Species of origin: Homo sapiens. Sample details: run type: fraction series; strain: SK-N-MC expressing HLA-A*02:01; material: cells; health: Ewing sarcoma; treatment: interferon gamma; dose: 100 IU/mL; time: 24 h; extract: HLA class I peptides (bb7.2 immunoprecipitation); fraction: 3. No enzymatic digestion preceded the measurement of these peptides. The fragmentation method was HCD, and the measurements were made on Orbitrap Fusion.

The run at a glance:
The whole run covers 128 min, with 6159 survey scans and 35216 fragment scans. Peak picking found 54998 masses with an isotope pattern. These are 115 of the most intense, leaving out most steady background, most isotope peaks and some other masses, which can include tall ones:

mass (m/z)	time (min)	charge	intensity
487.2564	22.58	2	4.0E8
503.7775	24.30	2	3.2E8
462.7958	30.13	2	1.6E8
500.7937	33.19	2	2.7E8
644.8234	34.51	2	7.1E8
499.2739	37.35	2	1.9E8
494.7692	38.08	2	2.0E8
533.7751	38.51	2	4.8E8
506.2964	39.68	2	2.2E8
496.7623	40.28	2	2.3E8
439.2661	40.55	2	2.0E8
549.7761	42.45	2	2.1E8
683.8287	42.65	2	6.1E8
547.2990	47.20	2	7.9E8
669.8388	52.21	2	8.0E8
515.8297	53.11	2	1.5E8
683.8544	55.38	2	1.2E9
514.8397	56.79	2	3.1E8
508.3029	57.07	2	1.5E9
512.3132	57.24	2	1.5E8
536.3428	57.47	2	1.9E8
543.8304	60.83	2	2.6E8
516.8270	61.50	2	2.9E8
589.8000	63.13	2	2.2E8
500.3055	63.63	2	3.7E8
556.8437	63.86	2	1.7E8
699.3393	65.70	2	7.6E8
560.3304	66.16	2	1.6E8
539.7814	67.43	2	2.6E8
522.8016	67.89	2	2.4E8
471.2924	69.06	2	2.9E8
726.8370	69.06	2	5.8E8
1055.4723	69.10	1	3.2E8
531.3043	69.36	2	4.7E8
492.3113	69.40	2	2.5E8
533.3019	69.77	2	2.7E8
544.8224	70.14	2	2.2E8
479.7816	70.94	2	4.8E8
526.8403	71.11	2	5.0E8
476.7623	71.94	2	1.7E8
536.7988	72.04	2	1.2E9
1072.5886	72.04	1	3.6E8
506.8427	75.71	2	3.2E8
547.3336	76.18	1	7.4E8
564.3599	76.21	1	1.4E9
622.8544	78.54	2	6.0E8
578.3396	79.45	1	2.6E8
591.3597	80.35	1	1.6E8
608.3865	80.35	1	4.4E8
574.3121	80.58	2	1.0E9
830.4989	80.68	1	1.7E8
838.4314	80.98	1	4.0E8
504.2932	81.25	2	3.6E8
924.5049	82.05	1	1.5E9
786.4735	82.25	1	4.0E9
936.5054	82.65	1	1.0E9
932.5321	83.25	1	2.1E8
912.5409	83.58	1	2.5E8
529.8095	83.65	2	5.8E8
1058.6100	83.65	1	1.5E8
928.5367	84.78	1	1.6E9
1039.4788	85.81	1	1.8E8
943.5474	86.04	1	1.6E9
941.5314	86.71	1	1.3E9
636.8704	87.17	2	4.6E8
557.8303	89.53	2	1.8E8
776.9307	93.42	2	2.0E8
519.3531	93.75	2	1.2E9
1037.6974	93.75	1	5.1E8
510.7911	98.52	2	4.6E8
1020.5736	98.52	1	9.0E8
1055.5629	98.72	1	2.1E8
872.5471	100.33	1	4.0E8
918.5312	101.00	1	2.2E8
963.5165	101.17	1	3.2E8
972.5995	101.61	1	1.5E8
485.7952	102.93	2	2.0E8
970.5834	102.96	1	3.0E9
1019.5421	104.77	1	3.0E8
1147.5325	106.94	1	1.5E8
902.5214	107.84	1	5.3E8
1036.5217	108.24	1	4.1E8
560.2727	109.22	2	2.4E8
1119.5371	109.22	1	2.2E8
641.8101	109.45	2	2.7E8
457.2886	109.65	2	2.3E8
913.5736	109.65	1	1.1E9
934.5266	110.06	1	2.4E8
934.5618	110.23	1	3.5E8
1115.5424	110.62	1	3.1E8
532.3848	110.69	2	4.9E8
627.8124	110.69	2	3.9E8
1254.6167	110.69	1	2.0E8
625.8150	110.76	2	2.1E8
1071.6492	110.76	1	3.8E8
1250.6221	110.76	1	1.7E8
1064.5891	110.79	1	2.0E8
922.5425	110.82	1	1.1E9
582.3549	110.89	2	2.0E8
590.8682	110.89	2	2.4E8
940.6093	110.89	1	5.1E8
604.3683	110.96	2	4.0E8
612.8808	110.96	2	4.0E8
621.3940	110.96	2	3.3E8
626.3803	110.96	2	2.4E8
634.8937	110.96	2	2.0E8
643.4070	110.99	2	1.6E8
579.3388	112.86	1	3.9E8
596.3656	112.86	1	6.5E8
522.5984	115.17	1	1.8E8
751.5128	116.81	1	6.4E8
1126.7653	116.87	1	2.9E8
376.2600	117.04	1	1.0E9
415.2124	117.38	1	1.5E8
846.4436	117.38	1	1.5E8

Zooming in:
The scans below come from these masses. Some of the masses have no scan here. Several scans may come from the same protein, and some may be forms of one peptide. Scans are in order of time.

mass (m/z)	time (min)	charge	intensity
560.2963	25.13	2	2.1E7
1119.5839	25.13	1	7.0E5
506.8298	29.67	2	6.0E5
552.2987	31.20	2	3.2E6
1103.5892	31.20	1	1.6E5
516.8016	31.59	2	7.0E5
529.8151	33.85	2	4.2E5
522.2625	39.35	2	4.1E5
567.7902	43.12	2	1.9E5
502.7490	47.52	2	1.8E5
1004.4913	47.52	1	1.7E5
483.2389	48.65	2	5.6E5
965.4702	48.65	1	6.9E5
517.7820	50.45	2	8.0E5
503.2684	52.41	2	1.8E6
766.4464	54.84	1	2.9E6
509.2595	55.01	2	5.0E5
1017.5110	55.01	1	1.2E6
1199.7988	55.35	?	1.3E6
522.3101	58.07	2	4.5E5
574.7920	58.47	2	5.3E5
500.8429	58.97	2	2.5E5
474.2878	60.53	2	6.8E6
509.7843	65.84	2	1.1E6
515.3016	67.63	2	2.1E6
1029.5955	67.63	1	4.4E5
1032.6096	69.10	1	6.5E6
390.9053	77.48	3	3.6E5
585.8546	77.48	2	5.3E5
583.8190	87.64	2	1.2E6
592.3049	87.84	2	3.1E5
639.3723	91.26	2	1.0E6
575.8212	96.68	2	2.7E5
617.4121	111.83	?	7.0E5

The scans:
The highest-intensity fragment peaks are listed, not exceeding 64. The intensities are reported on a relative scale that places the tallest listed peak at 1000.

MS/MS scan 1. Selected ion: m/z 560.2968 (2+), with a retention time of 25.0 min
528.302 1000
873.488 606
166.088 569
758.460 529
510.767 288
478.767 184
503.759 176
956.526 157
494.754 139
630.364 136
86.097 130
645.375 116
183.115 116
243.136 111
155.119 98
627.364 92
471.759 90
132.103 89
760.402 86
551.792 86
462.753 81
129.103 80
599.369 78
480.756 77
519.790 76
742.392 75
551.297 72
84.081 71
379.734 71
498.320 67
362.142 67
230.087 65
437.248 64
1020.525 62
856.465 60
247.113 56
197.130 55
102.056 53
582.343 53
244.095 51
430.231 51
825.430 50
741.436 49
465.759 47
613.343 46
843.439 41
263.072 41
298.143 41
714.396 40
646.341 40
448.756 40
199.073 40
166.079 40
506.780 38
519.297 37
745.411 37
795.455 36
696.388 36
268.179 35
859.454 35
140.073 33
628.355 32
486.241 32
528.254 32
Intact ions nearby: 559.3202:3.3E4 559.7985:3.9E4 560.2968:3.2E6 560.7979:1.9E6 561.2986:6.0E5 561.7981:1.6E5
Fragment matches: {"K-NH3 immonium": 84.08, "L/I immonium": 86.10, "E immonium": 102.06, "y1": 132.10, "b2-CH4SO": 183.12, "y2-H2O": 243.14, "b2": 247.11, "b3-CH4SO": 298.14, "b3": 362.14, "y6^2": 379.73, "b7^2": 430.23, "y7^2": 437.25, "y8-CH4SO^2": 478.77, "b8-NH3^2": 486.24, "b8^2": 494.75, "internal KRVN": 498.32, "y8^2": 510.77, "prec-CH4SO^2": 528.30, "prec-H2O^2": 551.30, "prec-NH3^2": 551.79, "b5-CH4SO": 582.34, "y5-NH3": 613.34, "y5": 630.36, "b5": 646.34, "y6-NH3": 741.44, "b6": 745.41, "y6": 758.46, "b7-CH4SO": 795.46, "y7-NH3": 856.47, "b7": 859.45, "y7": 873.49, "y8-CH4SO": 956.53, "y8": 1020.53}
Possible peptides:
#1 VM(+15.99)DKRVNEL (99%)

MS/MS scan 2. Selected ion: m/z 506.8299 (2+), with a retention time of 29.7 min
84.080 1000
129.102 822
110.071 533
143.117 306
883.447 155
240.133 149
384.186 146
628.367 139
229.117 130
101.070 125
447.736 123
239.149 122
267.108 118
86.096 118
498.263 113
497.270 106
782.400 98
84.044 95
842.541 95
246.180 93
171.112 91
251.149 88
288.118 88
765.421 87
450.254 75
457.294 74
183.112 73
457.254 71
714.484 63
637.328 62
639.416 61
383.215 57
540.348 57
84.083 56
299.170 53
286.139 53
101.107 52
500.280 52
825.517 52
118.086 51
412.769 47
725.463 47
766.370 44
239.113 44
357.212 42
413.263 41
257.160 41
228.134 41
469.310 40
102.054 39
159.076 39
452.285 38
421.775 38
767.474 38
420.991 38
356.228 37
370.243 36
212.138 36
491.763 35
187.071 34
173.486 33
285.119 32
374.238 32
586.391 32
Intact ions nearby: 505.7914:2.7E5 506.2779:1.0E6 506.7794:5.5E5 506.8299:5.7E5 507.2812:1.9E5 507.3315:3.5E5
Fragment matches: {"Q-NH3 immonium": 84.04, "K-NH3 immonium": 84.08, "L/I immonium": 86.10, "Q immonium": 101.07, "K immonium": 101.11, "y1": 118.09, "a2": 143.12, "b2": 171.11, "y2": 246.18, "b3": 299.17, "y3-H2O": 356.23, "y3-NH3": 357.21, "y3": 374.24, "y7-NH3^2": 413.26, "y7^2": 421.78, "b5": 540.35, "y5": 586.39, "b6": 639.42, "y6": 714.48, "b7": 767.47, "y7-NH3": 825.52, "y7": 842.54}
Possible peptides:
#1 AVQKLVQKV (99%)
Likely interfering peptide: KTGEVLHEV (2+), giving y3 384.19, y4 497.27, b6 628.37, b7 765.42, y7 782.40, y8 883.45

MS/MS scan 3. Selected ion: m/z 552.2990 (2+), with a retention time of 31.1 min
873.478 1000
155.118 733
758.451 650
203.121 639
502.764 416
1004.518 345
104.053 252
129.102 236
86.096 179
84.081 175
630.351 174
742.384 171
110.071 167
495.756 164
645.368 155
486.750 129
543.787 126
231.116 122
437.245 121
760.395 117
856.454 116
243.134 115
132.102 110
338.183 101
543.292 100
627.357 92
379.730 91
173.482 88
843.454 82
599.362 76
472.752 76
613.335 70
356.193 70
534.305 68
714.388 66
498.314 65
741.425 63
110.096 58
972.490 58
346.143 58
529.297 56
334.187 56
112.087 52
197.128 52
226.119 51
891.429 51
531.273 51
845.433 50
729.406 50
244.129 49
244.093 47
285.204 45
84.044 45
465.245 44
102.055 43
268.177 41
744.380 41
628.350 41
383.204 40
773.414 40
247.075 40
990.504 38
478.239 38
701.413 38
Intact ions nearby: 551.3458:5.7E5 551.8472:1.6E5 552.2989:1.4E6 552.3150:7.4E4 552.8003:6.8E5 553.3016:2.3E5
Against scan 1, this peptide measures about 16.00 Da lighter. Recurring here: that scan's y1, y6, y6^2, y7 and y7^2. Shifted by that mass, divided by the ion's charge: that scan's b2 to 231.12, b3 to 346.14, b6 to 729.41, b7 to 843.45, b8^2 to 486.75.
Fragment matches: {"E-H2O immonium": 84.04, "K-NH3 immonium": 84.08, "L/I immonium": 86.10, "E immonium": 102.06, "M immonium": 104.05, "R-NH3 immonium": 112.09, "y1": 132.10, "a2": 203.12, "b2": 231.12, "y2-H2O": 243.13, "internal NE": 244.09, "internal DK": 244.13, "internal MD": 247.08, "internal KR": 285.20, "b3": 346.14, "y6^2": 379.73, "y7^2": 437.25, "b8-NH3^2": 478.24, "b8^2": 486.75, "internal KRVN": 498.31, "y8^2": 502.76, "internal MDKR": 531.27, "prec-H2O^2": 543.29, "prec-NH3^2": 543.79, "y5-NH3": 613.34, "a6": 701.41, "b6": 729.41, "y6-NH3": 741.43, "y6": 758.45, "b7": 843.45, "y7-NH3": 856.45, "y7": 873.48, "b8": 972.49, "y8": 1004.52}
Possible peptides:
#1 VMDKRVNEL (99%)

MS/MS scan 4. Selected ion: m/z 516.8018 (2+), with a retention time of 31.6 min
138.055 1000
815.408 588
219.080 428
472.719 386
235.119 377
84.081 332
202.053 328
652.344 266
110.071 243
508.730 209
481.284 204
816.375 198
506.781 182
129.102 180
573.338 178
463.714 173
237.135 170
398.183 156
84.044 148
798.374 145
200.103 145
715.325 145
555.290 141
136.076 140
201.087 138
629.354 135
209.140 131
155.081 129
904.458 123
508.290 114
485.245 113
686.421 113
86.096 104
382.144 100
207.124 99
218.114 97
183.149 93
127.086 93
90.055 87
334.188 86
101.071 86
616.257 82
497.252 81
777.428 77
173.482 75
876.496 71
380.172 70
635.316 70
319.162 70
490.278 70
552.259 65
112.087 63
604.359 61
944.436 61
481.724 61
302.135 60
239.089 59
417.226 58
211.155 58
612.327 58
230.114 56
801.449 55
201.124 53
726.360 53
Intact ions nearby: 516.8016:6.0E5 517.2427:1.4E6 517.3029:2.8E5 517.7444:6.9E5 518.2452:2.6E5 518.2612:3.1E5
Fragment matches: {"L/I immonium": 86.10, "y1": 90.06, "R-NH3 immonium": 112.09, "Y immonium": 136.08, "b4": 490.28, "prec-NH3^2": 508.29, "b5-NH3": 629.35, "y7": 777.43, "y8": 876.50}
Possible peptides:
#1 RVAYRPISA (90%)
Likely interfering peptide: AM(+15.99)YPHVTQA (2+), giving y2 218.11, b2 219.08, y3 319.16, b3 382.14, y5 555.29, b5 616.26, y6 652.34, b6 715.33, y7 815.41, b7 816.38, b8 944.44

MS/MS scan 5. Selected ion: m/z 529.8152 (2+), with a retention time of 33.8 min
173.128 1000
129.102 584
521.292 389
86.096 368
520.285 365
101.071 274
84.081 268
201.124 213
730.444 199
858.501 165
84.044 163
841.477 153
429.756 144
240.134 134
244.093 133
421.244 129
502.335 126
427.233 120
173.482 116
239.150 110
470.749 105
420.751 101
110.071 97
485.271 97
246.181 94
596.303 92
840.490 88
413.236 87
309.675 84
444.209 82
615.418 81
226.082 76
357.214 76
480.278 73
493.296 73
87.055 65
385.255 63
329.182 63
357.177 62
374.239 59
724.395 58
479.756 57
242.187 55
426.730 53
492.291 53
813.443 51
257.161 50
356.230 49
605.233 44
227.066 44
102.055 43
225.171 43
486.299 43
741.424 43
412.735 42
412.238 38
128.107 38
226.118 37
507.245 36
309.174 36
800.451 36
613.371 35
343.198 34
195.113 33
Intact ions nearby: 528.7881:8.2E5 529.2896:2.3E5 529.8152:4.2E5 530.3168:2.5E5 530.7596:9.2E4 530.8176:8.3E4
Fragment matches: {"Q-NH3 immonium": 84.04, "K-NH3 immonium": 84.08, "L/I immonium": 86.10, "Q immonium": 101.07, "a2": 173.13, "b2": 201.12, "internal IK": 242.19, "internal QD": 244.09, "y2": 246.18, "internal KQ": 257.16, "b3": 329.18, "b6^2": 343.20, "y3-H2O": 356.23, "internal LQD": 357.18, "y3-NH3": 357.21, "y3": 374.24, "internal KQK": 385.26, "y7-H2O^2": 420.75, "y7-NH3^2": 421.24, "y7^2": 429.76, "b4": 444.21, "internal QDIK": 485.27, "y8^2": 486.30, "y4": 502.34, "y5": 615.42, "y6": 730.44, "b7": 813.44, "y7-H2O": 840.49, "y7-NH3": 841.48, "y7": 858.50}
Possible peptides:
#1 SLQDIKQKV (99%)

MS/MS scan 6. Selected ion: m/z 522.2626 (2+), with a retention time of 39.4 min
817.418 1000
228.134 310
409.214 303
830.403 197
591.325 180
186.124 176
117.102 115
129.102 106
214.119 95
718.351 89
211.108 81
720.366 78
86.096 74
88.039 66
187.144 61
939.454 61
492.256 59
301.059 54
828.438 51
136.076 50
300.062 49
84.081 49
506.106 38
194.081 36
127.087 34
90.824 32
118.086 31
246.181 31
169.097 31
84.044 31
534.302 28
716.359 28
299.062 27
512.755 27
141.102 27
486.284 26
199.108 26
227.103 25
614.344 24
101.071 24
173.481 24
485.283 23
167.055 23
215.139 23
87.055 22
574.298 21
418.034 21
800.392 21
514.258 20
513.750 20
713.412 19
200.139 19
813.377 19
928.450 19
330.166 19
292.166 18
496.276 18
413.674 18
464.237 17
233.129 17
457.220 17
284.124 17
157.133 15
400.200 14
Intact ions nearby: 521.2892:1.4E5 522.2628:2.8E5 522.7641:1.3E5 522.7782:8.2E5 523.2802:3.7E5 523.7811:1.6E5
Fragment matches: {"K-NH3 immonium": 84.08, "a1": 87.06, "y1": 118.09, "Y immonium": 136.08, "a2": 186.12, "b2": 214.12, "y2": 246.18, "y4": 496.28, "prec-NH3^2": 513.75, "y6": 716.36, "y7-NH3": 813.38, "y7": 830.40}
Possible peptides:
#1 NVNGYSYKV (99%)
Likely interfering peptide: VQPEGPYRV (2+), giving b2 228.13, y4 534.30, y5 591.33, y6 720.37, y7 817.42

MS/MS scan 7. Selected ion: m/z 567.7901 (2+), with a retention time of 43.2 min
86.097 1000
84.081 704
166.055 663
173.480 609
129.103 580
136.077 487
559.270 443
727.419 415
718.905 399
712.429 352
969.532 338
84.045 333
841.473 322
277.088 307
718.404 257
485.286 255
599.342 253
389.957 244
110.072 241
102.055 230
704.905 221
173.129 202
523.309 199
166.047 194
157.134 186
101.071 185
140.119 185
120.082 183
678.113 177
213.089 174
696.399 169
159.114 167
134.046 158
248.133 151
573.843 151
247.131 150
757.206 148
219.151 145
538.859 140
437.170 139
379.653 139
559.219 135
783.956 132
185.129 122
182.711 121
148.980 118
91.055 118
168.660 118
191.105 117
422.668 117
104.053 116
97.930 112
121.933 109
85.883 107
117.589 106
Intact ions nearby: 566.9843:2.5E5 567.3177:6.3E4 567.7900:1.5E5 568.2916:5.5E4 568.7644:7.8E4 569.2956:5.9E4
Fragment matches: {"E-H2O immonium": 84.05, "K-NH3 immonium": 84.08, "L/I immonium": 86.10, "Q immonium": 101.07, "E immonium": 102.06, "M immonium": 104.05, "y1": 166.06, "y2-NH3": 277.09, "b5": 599.34, "b6": 712.43, "b7": 841.47, "b8": 969.53}
Possible peptides:
#1 KLVEEIEQM(+15.99) (99%)

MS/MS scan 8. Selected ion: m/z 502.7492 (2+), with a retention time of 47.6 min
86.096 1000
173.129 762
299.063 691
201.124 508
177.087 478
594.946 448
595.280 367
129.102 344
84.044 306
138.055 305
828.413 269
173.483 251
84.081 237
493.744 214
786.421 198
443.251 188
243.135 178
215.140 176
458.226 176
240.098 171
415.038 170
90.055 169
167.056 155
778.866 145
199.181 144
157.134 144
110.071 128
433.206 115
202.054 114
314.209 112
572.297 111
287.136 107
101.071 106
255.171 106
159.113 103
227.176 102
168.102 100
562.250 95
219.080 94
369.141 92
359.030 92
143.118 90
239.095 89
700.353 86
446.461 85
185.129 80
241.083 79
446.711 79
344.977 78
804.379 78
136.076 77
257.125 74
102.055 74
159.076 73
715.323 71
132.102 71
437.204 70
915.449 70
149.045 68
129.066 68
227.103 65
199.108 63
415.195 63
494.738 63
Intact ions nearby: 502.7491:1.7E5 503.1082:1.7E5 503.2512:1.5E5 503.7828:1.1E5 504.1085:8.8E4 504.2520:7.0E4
Fragment matches: {"E-H2O immonium": 84.04, "L/I immonium": 86.10, "y1": 90.06, "Q immonium": 101.07, "E immonium": 102.06, "y2-H2O": 159.08, "a2": 173.13, "y2": 177.09, "b2": 201.12, "y3-H2O": 287.14, "b3": 314.21, "y4-H2O": 415.20, "y4": 433.21, "b4": 443.25, "prec-H2O^2": 493.74, "y5": 562.25, "b5": 572.30, "b6": 700.35, "y7": 804.38, "b7": 828.41, "b8": 915.45}
Possible peptides:
#1 SLLEEQQSA (99%)

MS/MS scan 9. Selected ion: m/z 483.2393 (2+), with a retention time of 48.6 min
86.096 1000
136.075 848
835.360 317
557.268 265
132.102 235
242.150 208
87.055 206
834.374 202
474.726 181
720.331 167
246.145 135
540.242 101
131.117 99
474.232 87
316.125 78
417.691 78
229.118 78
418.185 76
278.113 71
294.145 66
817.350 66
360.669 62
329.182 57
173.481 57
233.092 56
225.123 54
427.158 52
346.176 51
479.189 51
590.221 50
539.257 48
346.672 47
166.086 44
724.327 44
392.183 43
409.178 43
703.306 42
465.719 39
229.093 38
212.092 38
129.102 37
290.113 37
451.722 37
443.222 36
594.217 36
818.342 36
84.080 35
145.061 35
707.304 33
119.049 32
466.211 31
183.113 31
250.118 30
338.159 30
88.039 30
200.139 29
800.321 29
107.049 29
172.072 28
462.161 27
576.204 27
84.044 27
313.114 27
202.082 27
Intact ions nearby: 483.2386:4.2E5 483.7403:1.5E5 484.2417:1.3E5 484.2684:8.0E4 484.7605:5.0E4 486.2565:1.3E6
Fragment matches: {"Q-NH3 immonium": 84.04, "L/I immonium": 86.10, "N immonium": 87.06, "y1": 132.10, "Y immonium": 136.08, "internal SG": 145.06, "internal GN": 172.07, "internal SGG": 202.08, "b2-NH3": 225.12, "internal GGN": 229.09, "y2-NH3": 229.12, "b2": 242.15, "y2": 246.15, "internal NY-CO": 250.12, "internal NY": 278.11, "internal SGGN": 316.13, "b3": 329.18, "y3-NH3": 392.18, "b5": 443.22, "prec-H2O^2": 474.23, "prec-NH3^2": 474.73, "b6-H2O": 539.26, "b6-NH3": 540.24, "b6": 557.27, "b7-NH3": 703.31, "y7-NH3": 707.30, "b7": 720.33, "y7": 724.33, "b8-NH3": 817.35, "b8": 834.37, "y8-NH3": 835.36}
Possible peptides:
#1 IQSGGNYNL (99%)

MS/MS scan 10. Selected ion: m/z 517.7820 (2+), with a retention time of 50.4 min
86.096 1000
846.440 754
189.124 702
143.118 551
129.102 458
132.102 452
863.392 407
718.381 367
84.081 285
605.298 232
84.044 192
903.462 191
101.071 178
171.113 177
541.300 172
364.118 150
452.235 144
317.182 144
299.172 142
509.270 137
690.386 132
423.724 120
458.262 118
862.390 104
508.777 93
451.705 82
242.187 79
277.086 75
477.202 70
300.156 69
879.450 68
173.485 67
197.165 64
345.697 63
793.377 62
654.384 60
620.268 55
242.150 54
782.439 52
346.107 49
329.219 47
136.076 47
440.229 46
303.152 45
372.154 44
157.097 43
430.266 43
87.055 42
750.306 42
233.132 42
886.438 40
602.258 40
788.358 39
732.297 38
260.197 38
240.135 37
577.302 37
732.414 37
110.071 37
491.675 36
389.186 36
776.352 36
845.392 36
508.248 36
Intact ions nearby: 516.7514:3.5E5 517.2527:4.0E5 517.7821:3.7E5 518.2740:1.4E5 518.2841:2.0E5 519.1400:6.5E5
Fragment matches: {"E-H2O immonium": 84.04, "K-NH3 immonium": 84.08, "L/I immonium": 86.10, "Q immonium": 101.07, "y1": 132.10, "y2-H2O": 171.11, "y2": 189.12, "internal IQ": 242.15, "b2": 242.19, "internal EM(+15.99)": 277.09, "y3-H2O": 299.17, "y3-NH3": 300.16, "b5^2": 303.15, "y3": 317.18, "b3": 329.22, "internal SEM(+15.99)-H2O": 346.11, "internal SEM(+15.99)": 364.12, "internal M(+15.99)IQ": 389.19, "b7^2": 423.72, "y4": 430.27, "b8^2": 452.24, "b4": 458.26, "internal ISEM(+15.99)": 477.20, "prec-H2O^2": 508.78, "prec-NH3^2": 509.27, "b5-CH4SO": 541.30, "y5": 577.30, "b5": 605.30, "b6-CH4SO": 654.38, "a6": 690.39, "b6": 718.38, "y7-NH3": 776.35, "b7-CH4SO": 782.44, "y7": 793.38, "b7": 846.44, "b8-NH3": 886.44, "b8": 903.46}
Possible peptides:
#1 KISEM(+15.99)IQGL (99%)

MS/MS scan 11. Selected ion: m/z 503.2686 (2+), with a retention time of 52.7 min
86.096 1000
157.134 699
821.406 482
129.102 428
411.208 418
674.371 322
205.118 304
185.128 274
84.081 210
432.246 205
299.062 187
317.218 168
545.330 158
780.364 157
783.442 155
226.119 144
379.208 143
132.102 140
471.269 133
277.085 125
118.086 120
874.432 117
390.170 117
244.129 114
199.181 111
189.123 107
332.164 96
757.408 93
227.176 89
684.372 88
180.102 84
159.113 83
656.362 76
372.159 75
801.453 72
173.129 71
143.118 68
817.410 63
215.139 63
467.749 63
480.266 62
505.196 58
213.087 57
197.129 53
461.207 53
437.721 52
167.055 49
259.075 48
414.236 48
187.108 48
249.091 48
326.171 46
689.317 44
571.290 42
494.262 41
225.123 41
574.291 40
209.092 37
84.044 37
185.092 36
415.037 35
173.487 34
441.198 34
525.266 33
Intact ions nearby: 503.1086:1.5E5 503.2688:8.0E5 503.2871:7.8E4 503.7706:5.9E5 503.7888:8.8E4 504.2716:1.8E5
Fragment matches: {"E-H2O immonium": 84.04, "K-NH3 immonium": 84.08, "L/I immonium": 86.10, "y1": 132.10, "a2": 157.13, "b2": 185.13, "y2": 189.12, "internal DK": 244.13, "internal M(+15.99)E-CO": 249.09, "internal M(+15.99)E-H2O": 259.08, "internal M(+15.99)E": 277.09, "y3": 317.22, "b3": 332.16, "internal LM(+15.99)E-H2O": 372.16, "y7-CH4SO^2": 379.21, "internal LM(+15.99)E": 390.17, "y7^2": 411.21, "y4-H2O": 414.24, "y4": 432.25, "b8^2": 437.72, "b4": 461.21, "y8^2": 467.75, "prec-CH4SO^2": 471.27, "prec-H2O^2": 494.26, "internal M(+15.99)ELD": 505.20, "y5": 545.33, "b5": 574.29, "y6-H2O": 656.36, "y6": 674.37, "b6": 689.32, "y7-CH4SO": 757.41, "b7": 817.41, "y7": 821.41, "b8": 874.43}
Possible peptides:
#1 ALM(+15.99)ELDKGL (99%)

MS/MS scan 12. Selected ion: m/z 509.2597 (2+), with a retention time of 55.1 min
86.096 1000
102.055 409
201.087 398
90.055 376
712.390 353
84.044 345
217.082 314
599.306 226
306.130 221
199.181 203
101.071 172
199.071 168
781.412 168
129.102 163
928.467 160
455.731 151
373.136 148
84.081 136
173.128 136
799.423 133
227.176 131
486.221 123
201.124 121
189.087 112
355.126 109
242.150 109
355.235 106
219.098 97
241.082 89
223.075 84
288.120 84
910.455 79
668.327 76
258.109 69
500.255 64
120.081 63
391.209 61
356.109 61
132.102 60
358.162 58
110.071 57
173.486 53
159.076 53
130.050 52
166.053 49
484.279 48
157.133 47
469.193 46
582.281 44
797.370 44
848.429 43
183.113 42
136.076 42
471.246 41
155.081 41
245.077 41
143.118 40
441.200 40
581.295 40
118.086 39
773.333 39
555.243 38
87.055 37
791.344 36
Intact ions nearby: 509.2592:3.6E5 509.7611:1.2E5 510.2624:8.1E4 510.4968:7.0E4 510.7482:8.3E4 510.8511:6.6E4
Fragment matches: {"E-H2O immonium": 84.04, "L/I immonium": 86.10, "y1": 90.06, "Q immonium": 101.07, "E immonium": 102.06, "internal IS-CO": 173.13, "internal IS-H2O": 183.11, "internal SE-CO": 189.09, "internal SE-H2O": 199.07, "a2": 199.18, "y2-H2O": 201.09, "internal IS": 201.12, "internal SE": 217.08, "y2": 219.10, "b2": 227.18, "internal LQ": 242.15, "internal ED": 245.08, "internal QE": 258.11, "y3-H2O": 288.12, "y3": 306.13, "internal QED-H2O": 355.13, "b3": 355.24, "internal EDI": 358.16, "internal QED": 373.14, "b4": 484.28, "internal LQED": 486.22, "prec-H2O^2": 500.26, "b5-H2O": 581.30, "b5-NH3": 582.28, "b5": 599.31, "b6": 712.39, "y7-H2O": 773.33, "b7-H2O": 781.41, "y7": 791.34, "b7": 799.42, "b8-H2O": 910.46, "b8": 928.47}
Possible peptides:
#1 ILQEDISEA (99%)

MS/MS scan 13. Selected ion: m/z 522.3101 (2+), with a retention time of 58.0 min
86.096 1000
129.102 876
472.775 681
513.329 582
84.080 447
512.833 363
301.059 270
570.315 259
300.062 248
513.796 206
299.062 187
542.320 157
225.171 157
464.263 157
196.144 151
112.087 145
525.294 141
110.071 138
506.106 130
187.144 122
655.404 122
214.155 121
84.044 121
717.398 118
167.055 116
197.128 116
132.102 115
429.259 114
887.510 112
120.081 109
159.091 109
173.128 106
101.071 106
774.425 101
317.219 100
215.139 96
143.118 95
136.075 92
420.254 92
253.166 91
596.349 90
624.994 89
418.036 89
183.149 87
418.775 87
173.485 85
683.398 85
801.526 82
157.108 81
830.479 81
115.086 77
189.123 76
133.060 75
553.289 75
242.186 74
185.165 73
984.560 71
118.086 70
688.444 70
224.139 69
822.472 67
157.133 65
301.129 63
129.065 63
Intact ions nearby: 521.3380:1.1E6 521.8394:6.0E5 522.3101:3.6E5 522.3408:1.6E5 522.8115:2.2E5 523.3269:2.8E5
Fragment matches: {"L/I immonium": 86.10, "R-NH3 immonium": 112.09, "y1": 118.09, "W immonium": 159.09, "b2-NH3": 253.17, "internal GGW": 301.13, "b7^2": 420.25, "prec-NH3^2": 513.80, "a5": 542.32, "b5-NH3": 553.29, "b5": 570.32, "a6": 655.40, "b6": 683.40, "y6": 717.40, "y7": 774.43, "b7-NH3": 822.47, "y8": 887.51}
Possible peptides:
#1 RLGGWIRSV (99%)

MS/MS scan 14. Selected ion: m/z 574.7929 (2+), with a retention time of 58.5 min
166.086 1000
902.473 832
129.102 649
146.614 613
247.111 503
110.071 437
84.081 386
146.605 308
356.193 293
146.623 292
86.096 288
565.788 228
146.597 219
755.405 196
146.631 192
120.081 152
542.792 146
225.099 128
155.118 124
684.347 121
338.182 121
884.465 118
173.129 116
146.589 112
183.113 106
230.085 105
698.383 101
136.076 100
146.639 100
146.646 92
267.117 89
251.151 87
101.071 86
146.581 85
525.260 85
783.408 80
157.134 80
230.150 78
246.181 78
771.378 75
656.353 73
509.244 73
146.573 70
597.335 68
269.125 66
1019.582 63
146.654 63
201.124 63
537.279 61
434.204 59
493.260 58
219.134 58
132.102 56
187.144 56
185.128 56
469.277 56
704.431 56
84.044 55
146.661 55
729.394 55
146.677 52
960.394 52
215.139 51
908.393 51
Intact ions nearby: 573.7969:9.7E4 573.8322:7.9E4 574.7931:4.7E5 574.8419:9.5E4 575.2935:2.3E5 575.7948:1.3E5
Fragment matches: {"Q-NH3 immonium": 84.04, "L/I immonium": 86.10, "Q immonium": 101.07, "H immonium": 110.07, "F immonium": 120.08, "y1": 132.10, "b2-CH4SO": 183.11, "y2-H2O": 201.12, "y2": 219.13, "b2": 247.11, "y3-H2O": 338.18, "y3": 356.19, "internal FGTQ": 434.20, "y4": 469.28, "y9-CH4SO^2": 493.26, "b9^2": 509.24, "y9^2": 525.26, "prec-CH4SO^2": 542.79, "prec-H2O^2": 565.79, "y5": 597.34, "y6": 698.38, "b7-CH4SO": 729.39, "y7": 755.41, "y8-H2O": 884.47, "y8": 902.47}
Possible peptides:
#1 VM(+15.99)FGTQIHSI (99%)

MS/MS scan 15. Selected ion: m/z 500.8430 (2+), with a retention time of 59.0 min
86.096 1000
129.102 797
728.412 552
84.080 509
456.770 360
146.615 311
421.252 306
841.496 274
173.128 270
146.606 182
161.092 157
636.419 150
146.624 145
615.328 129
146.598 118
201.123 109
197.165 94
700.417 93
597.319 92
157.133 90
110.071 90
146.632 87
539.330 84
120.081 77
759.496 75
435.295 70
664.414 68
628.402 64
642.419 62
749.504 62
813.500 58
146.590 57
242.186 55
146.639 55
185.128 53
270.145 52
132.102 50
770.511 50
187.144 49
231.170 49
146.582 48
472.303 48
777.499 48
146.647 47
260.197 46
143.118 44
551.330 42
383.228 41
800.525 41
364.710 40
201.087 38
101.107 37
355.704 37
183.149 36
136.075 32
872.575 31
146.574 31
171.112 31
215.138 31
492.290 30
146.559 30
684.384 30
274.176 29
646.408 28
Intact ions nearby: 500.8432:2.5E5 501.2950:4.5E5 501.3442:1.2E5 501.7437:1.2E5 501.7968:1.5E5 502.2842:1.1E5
Fragment matches: {"K-NH3 immonium": 84.08, "L/I immonium": 86.10, "a1": 101.11, "y1": 132.10, "y2": 231.17, "b2": 242.19, "b8^2": 435.30, "y6-H2O": 628.40, "b6": 642.42, "y6": 646.41, "y7": 759.50, "b7": 770.51, "y8": 872.58}
Possible peptides:
#1 KILSSIKVL (99%)

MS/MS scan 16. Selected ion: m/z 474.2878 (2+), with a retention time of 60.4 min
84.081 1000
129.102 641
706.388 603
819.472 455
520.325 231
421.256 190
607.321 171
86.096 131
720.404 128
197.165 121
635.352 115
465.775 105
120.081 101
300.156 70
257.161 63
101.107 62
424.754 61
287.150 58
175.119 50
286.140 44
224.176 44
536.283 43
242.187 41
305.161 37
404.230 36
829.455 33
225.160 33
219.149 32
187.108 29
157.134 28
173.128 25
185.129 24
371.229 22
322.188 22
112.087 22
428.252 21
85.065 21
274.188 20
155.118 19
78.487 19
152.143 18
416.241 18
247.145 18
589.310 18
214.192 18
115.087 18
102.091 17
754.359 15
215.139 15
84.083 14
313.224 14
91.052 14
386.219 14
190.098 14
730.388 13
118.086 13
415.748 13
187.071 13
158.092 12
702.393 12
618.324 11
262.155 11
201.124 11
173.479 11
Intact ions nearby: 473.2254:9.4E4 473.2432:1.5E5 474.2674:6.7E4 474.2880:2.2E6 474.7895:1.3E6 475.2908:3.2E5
Fragment matches: {"K-NH3 immonium": 84.08, "L/I immonium": 86.10, "a1": 101.11, "R-NH3 immonium": 112.09, "y1": 118.09, "F immonium": 120.08, "internal LA-CO": 157.13, "internal LA": 185.13, "internal AD": 187.07, "a2": 214.19, "internal VF-CO": 219.15, "b2-H2O": 224.18, "b2-NH3": 225.16, "b2": 242.19, "internal VF": 247.15, "y2-NH3": 257.16, "y2": 274.19, "internal ADV": 286.14, "internal LAD": 300.16, "b3": 313.22, "y3-NH3": 404.23, "b7^2": 415.75, "y3": 421.26, "b4": 428.25, "prec-NH3^2": 465.78, "y4": 520.33, "y5-NH3": 618.32, "y5": 635.35, "y6": 706.39, "y7": 819.47}
Possible peptides:
#1 KLADVFRV (99%)

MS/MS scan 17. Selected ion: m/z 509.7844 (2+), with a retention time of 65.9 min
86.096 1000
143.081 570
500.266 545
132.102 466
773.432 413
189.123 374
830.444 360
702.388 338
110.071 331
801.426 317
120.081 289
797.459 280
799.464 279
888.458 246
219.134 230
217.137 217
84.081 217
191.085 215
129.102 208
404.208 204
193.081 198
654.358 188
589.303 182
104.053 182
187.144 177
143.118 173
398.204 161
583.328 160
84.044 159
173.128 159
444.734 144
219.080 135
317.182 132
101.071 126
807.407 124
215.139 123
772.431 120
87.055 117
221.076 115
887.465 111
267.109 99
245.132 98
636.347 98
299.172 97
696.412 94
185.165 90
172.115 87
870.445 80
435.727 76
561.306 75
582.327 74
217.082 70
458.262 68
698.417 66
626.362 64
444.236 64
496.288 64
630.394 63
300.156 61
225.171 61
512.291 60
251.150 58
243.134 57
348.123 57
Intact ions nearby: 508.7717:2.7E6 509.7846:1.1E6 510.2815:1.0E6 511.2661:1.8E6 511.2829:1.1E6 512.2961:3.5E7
Against scan 10, this peptide measures about 16.00 Da lighter. Shared peaks include that scan's b4, y1, y2 and y3. Shifted by that mass, divided by the ion's charge: scan 10's b5 to 589.30, b6 to 702.39, b7 to 830.44, b8 to 887.47, b8^2 to 444.24.
Fragment matches: {"E-H2O immonium": 84.04, "K-NH3 immonium": 84.08, "L/I immonium": 86.10, "Q immonium": 101.07, "M immonium": 104.05, "y1": 132.10, "y2": 189.12, "y3-H2O": 299.17, "y3-NH3": 300.16, "y3": 317.18, "internal SEM": 348.12, "b8-NH3^2": 435.73, "b8^2": 444.24, "b4": 458.26, "y5": 561.31, "b5": 589.30, "b6": 702.39, "b7": 830.44, "b8-NH3": 870.45, "b8": 887.47}
Possible peptides:
#1 KISEMIQGL (99%)

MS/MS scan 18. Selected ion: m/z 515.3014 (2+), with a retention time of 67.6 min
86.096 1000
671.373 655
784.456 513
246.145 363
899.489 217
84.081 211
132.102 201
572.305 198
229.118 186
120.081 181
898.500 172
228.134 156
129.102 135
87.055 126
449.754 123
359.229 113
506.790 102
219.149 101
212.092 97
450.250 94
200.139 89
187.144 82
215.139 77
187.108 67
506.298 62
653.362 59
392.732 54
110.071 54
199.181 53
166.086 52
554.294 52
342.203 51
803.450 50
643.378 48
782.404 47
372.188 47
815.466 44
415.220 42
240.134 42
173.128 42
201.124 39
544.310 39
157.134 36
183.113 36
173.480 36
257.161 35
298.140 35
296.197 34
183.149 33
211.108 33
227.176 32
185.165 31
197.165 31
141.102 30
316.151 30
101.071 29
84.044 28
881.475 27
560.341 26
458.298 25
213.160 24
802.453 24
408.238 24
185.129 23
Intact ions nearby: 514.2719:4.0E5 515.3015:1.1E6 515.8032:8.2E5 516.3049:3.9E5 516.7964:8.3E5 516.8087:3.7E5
Fragment matches: {"Q-NH3 immonium": 84.04, "K-NH3 immonium": 84.08, "L/I immonium": 86.10, "N immonium": 87.06, "Q immonium": 101.07, "y1": 132.10, "internal SL-CO": 173.13, "internal SL-H2O": 183.11, "internal LV-CO": 185.17, "internal SL": 201.12, "internal LV": 213.16, "y2-H2O": 228.13, "y2-NH3": 229.12, "b2-NH3": 240.13, "y2": 246.15, "b2": 257.16, "internal DSL-H2O": 298.14, "internal DSL": 316.15, "y3-NH3": 342.20, "y3": 359.23, "b3": 372.19, "b7^2": 392.73, "internal DSLV": 415.22, "b8^2": 449.75, "y4": 458.30, "prec-H2O^2": 506.30, "prec-NH3^2": 506.79, "a5": 544.31, "b5-H2O": 554.29, "b5": 572.31, "a6": 643.38, "b6-H2O": 653.36, "b6": 671.37, "b7": 784.46, "b8-NH3": 881.48, "b8": 898.50}
Possible peptides:
#1 KQDSLVINL (99%)

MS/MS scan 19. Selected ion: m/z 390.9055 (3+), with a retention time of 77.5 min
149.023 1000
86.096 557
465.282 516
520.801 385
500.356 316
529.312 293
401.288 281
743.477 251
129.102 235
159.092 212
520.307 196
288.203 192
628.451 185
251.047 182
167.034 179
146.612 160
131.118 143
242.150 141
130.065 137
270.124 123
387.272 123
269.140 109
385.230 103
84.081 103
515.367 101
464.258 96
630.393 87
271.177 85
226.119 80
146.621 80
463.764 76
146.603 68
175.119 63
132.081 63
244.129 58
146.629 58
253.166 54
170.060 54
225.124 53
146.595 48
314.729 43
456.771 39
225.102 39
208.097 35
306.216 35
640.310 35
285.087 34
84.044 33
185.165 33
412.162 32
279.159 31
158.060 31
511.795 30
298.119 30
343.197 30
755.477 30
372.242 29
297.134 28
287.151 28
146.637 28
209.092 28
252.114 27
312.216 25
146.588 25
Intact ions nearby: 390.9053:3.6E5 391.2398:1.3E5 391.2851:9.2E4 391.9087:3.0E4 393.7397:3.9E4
Fragment matches: {"Q-NH3 immonium": 84.04, "K-NH3 immonium": 84.08, "L/I immonium": 86.10, "W immonium": 159.09, "b2-NH3": 225.12, "b2": 242.15, "internal DK": 244.13, "y2-NH3": 271.18, "y2": 288.20, "y5-NH3^2": 306.22, "y5^2": 314.73, "internal DKV": 343.20, "y6^2": 372.24, "prec-NH3^3": 385.23, "y3": 401.29, "y7-NH3^2": 456.77, "y7^2": 465.28, "y4": 500.36, "b8-NH3^2": 511.80, "b8^2": 520.31, "y8-NH3^2": 520.80, "y8^2": 529.31, "y5": 628.45, "y6": 743.48}
Possible peptides:
#1 LQWDKVLRL (99%)

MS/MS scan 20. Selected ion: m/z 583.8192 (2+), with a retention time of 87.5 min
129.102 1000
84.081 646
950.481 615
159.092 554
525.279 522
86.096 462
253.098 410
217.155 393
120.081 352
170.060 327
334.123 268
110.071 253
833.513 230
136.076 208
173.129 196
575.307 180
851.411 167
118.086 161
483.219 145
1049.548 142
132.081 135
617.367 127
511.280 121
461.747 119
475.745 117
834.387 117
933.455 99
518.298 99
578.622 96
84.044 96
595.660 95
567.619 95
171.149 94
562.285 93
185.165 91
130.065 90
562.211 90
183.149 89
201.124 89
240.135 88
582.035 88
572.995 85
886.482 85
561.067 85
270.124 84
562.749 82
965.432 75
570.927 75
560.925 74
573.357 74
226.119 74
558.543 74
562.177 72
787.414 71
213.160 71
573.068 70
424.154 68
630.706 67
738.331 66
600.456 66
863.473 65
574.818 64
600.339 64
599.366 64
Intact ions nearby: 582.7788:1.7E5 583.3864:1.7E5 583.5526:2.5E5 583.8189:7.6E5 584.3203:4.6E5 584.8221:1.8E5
Fragment matches: {"E-H2O immonium": 84.04, "K-NH3 immonium": 84.08, "L/I immonium": 86.10, "y1": 118.09, "F immonium": 120.08, "W immonium": 159.09, "internal LV-CO": 185.17, "internal LV": 213.16, "y2": 217.16, "b2-CH4SO": 270.12, "b2": 334.12, "internal M(+15.99)FE": 424.15, "b7^2": 475.75, "internal FEKL": 518.30, "b8^2": 525.28, "prec-H2O^2": 574.82, "prec-NH3^2": 575.31, "b5": 738.33, "b6-CH4SO": 787.41, "y7": 833.51, "b6-NH3": 834.39, "b6": 851.41, "b7-CH4SO": 886.48, "b7-NH3": 933.46, "b7": 950.48, "b8": 1049.55}
Possible peptides:
#1 WM(+15.99)FEKLVVV (99%)

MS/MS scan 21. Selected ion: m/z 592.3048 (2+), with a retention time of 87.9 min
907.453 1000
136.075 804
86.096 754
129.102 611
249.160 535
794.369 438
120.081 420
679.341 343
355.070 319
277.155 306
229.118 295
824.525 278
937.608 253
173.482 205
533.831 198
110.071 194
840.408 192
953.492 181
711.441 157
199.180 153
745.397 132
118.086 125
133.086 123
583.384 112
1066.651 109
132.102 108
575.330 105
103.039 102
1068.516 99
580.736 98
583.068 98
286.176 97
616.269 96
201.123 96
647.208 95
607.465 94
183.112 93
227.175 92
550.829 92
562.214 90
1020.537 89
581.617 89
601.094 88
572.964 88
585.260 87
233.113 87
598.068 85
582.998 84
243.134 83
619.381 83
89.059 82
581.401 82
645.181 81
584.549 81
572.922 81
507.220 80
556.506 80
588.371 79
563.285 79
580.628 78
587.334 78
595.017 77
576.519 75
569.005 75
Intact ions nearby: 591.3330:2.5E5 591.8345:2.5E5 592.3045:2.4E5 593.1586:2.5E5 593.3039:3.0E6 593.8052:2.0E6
Fragment matches: {"L/I immonium": 86.10, "F immonium": 120.08, "y1": 132.10, "Y immonium": 136.08, "internal LL-CO": 199.18, "internal LD-CO": 201.12, "internal LL": 227.18, "internal LD": 229.12, "a2": 249.16, "b2": 277.16, "y5": 679.34, "y6": 794.37, "y7": 907.45, "y8": 1020.54}
Possible peptides:
#1 YLLDFEDRL (98%)
Likely interfering peptide: KLLEVQILEV (2+), giving y1 118.09, b5 583.38, b6 711.44, b7 824.53, b8 937.61, b9 1066.65

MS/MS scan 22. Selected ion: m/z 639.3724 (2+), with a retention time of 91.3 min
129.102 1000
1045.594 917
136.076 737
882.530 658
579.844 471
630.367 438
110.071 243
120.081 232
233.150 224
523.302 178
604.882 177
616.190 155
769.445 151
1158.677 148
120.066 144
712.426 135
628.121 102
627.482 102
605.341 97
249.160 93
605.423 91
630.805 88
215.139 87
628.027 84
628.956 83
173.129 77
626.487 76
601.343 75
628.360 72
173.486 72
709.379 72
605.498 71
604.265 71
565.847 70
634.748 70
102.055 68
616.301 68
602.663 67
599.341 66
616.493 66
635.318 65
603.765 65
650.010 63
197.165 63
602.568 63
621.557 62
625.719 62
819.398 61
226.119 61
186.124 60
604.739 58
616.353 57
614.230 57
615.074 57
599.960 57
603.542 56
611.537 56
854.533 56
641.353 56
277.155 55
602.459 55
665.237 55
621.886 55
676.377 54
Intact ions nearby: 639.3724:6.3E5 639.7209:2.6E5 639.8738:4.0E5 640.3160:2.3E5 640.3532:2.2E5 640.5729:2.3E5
Fragment matches: {"y1-H2O": 102.06, "y1": 120.07, "Y immonium": 136.08, "y2-H2O": 215.14, "y2": 233.15, "internal LY-CO": 249.16, "internal LY": 277.16, "b9^2": 523.30, "b10^2": 579.84, "b5": 599.34, "prec-H2O^2": 630.37, "b6": 712.43, "b7": 769.45, "a8": 854.53, "b8": 882.53, "b9": 1045.59, "b10": 1158.68}
Possible peptides:
#1 KILEDIGLYLT (99%)

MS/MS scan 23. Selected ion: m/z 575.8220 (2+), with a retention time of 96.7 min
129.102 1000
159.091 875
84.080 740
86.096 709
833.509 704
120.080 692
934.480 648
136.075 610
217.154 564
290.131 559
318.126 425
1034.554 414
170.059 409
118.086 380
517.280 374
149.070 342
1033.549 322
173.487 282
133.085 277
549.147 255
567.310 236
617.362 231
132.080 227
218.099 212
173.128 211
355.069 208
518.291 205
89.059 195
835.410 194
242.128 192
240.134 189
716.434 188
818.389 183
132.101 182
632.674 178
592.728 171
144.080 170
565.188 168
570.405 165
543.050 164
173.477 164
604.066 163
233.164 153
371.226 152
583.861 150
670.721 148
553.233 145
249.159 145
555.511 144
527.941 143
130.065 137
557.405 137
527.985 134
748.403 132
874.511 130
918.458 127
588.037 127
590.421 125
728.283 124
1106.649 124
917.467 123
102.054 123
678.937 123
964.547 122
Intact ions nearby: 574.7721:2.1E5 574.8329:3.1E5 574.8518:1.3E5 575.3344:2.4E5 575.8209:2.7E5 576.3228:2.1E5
Compared with scan 20, this peptide measures about 15.99 Da lighter. Recurring here: scan 20's y1, y2 and y7. Shifted by that mass, divided by the ion's charge: that scan's b2 to 318.13, b6 to 835.41, b7 to 934.48, b8 to 1033.55, b8^2 to 517.28.
Fragment matches: {"K-NH3 immonium": 84.08, "L/I immonium": 86.10, "E immonium": 102.05, "y1": 118.09, "F immonium": 120.08, "W immonium": 159.09, "y2": 217.15, "a2": 290.13, "b2": 318.13, "internal EKL": 371.23, "b8^2": 517.28, "y5": 557.41, "prec-NH3^2": 567.31, "b6-NH3": 818.39, "y7": 833.51, "b6": 835.41, "b7": 934.48, "y8": 964.55, "b8": 1033.55, "b8 13C": 1034.55}
Possible peptides:
#1 WMFEKLVVV (99%)

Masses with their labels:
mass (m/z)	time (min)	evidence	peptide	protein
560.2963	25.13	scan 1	VM(+15.99)DKRVNEL	TP53BP2
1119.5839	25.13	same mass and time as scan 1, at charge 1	VM(+15.99)DKRVNEL	TP53BP2
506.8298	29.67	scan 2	AVQKLVQKV	VMP1
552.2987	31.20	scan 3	VMDKRVNEL	TP53BP2
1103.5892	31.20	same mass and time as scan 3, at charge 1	VMDKRVNEL	TP53BP2
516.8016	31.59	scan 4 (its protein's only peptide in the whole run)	RVAYRPISA	ATP5MC3 (rests on one peptide)
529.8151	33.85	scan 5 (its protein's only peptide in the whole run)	SLQDIKQKV	ARIH1 (rests on one peptide)
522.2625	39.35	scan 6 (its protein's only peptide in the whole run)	NVNGYSYKV	TM2D1 (rests on one peptide)
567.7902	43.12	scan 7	KLVEEIEQM(+15.99)	TP53BP2
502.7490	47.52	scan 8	SLLEEQQSA	NUP214
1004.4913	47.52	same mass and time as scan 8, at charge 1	SLLEEQQSA	NUP214
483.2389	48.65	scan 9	IQSGGNYNL	SUPT16H
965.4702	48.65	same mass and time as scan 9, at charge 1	IQSGGNYNL	SUPT16H
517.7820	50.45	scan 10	KISEM(+15.99)IQGL	INTS7
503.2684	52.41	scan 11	ALM(+15.99)ELDKGL	INTS7
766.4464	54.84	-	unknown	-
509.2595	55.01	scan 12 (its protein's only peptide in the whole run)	ILQEDISEA	AASS (rests on one peptide)
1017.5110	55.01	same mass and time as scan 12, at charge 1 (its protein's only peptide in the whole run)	ILQEDISEA	AASS (rests on one peptide)
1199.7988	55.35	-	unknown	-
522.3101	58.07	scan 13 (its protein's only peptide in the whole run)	RLGGWIRSV	PPOX (rests on one peptide)
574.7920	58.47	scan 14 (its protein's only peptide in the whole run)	VM(+15.99)FGTQIHSI	ZDHHC7 (rests on one peptide)
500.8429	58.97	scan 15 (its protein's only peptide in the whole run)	KILSSIKVL	SMG8 (rests on one peptide)
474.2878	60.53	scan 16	KLADVFRV	INTS7
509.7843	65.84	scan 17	KISEMIQGL	INTS7
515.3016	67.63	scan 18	KQDSLVINL	SUPT16H
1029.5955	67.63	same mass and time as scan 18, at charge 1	KQDSLVINL	SUPT16H
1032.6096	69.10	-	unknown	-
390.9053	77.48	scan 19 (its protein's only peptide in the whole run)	LQWDKVLRL	GALK2 (rests on one peptide)
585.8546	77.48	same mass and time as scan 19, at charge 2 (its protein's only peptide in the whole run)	LQWDKVLRL	GALK2 (rests on one peptide)
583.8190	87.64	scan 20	WM(+15.99)FEKLVVV	VMP1
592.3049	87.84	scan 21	YLLDFEDRL	PLEKHM2
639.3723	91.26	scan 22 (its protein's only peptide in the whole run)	KILEDIGLYLT	KIAA0586 (rests on one peptide)
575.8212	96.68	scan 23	WMFEKLVVV	VMP1
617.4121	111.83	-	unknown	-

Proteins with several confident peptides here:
- Scans 1, 3 and 7: 2 peptides of Apoptosis-stimulating of p53 protein 2 (TP53BP2, Q13625). These scans cover residues 209-217 and 300-308 of its 1128 residues.
- Scans 2, 20 and 23: 2 peptides of Vacuole membrane protein 1 (VMP1, Q96GC9). These scans cover residues 247-255 and 366-374 of its 406 residues.
- Scans 9 and 18: 2 peptides of FACT complex subunit SPT16 (SUPT16H, Q9Y5B9). These scans cover residues 247-255 and 647-655 of its 1047 residues.
- Scans 10, 11, 16 and 17: 3 peptides of Integrator complex subunit 7 (INTS7, Q9NVH2). These scans cover residues 25-33, 67-74 and 179-187 of its 962 residues.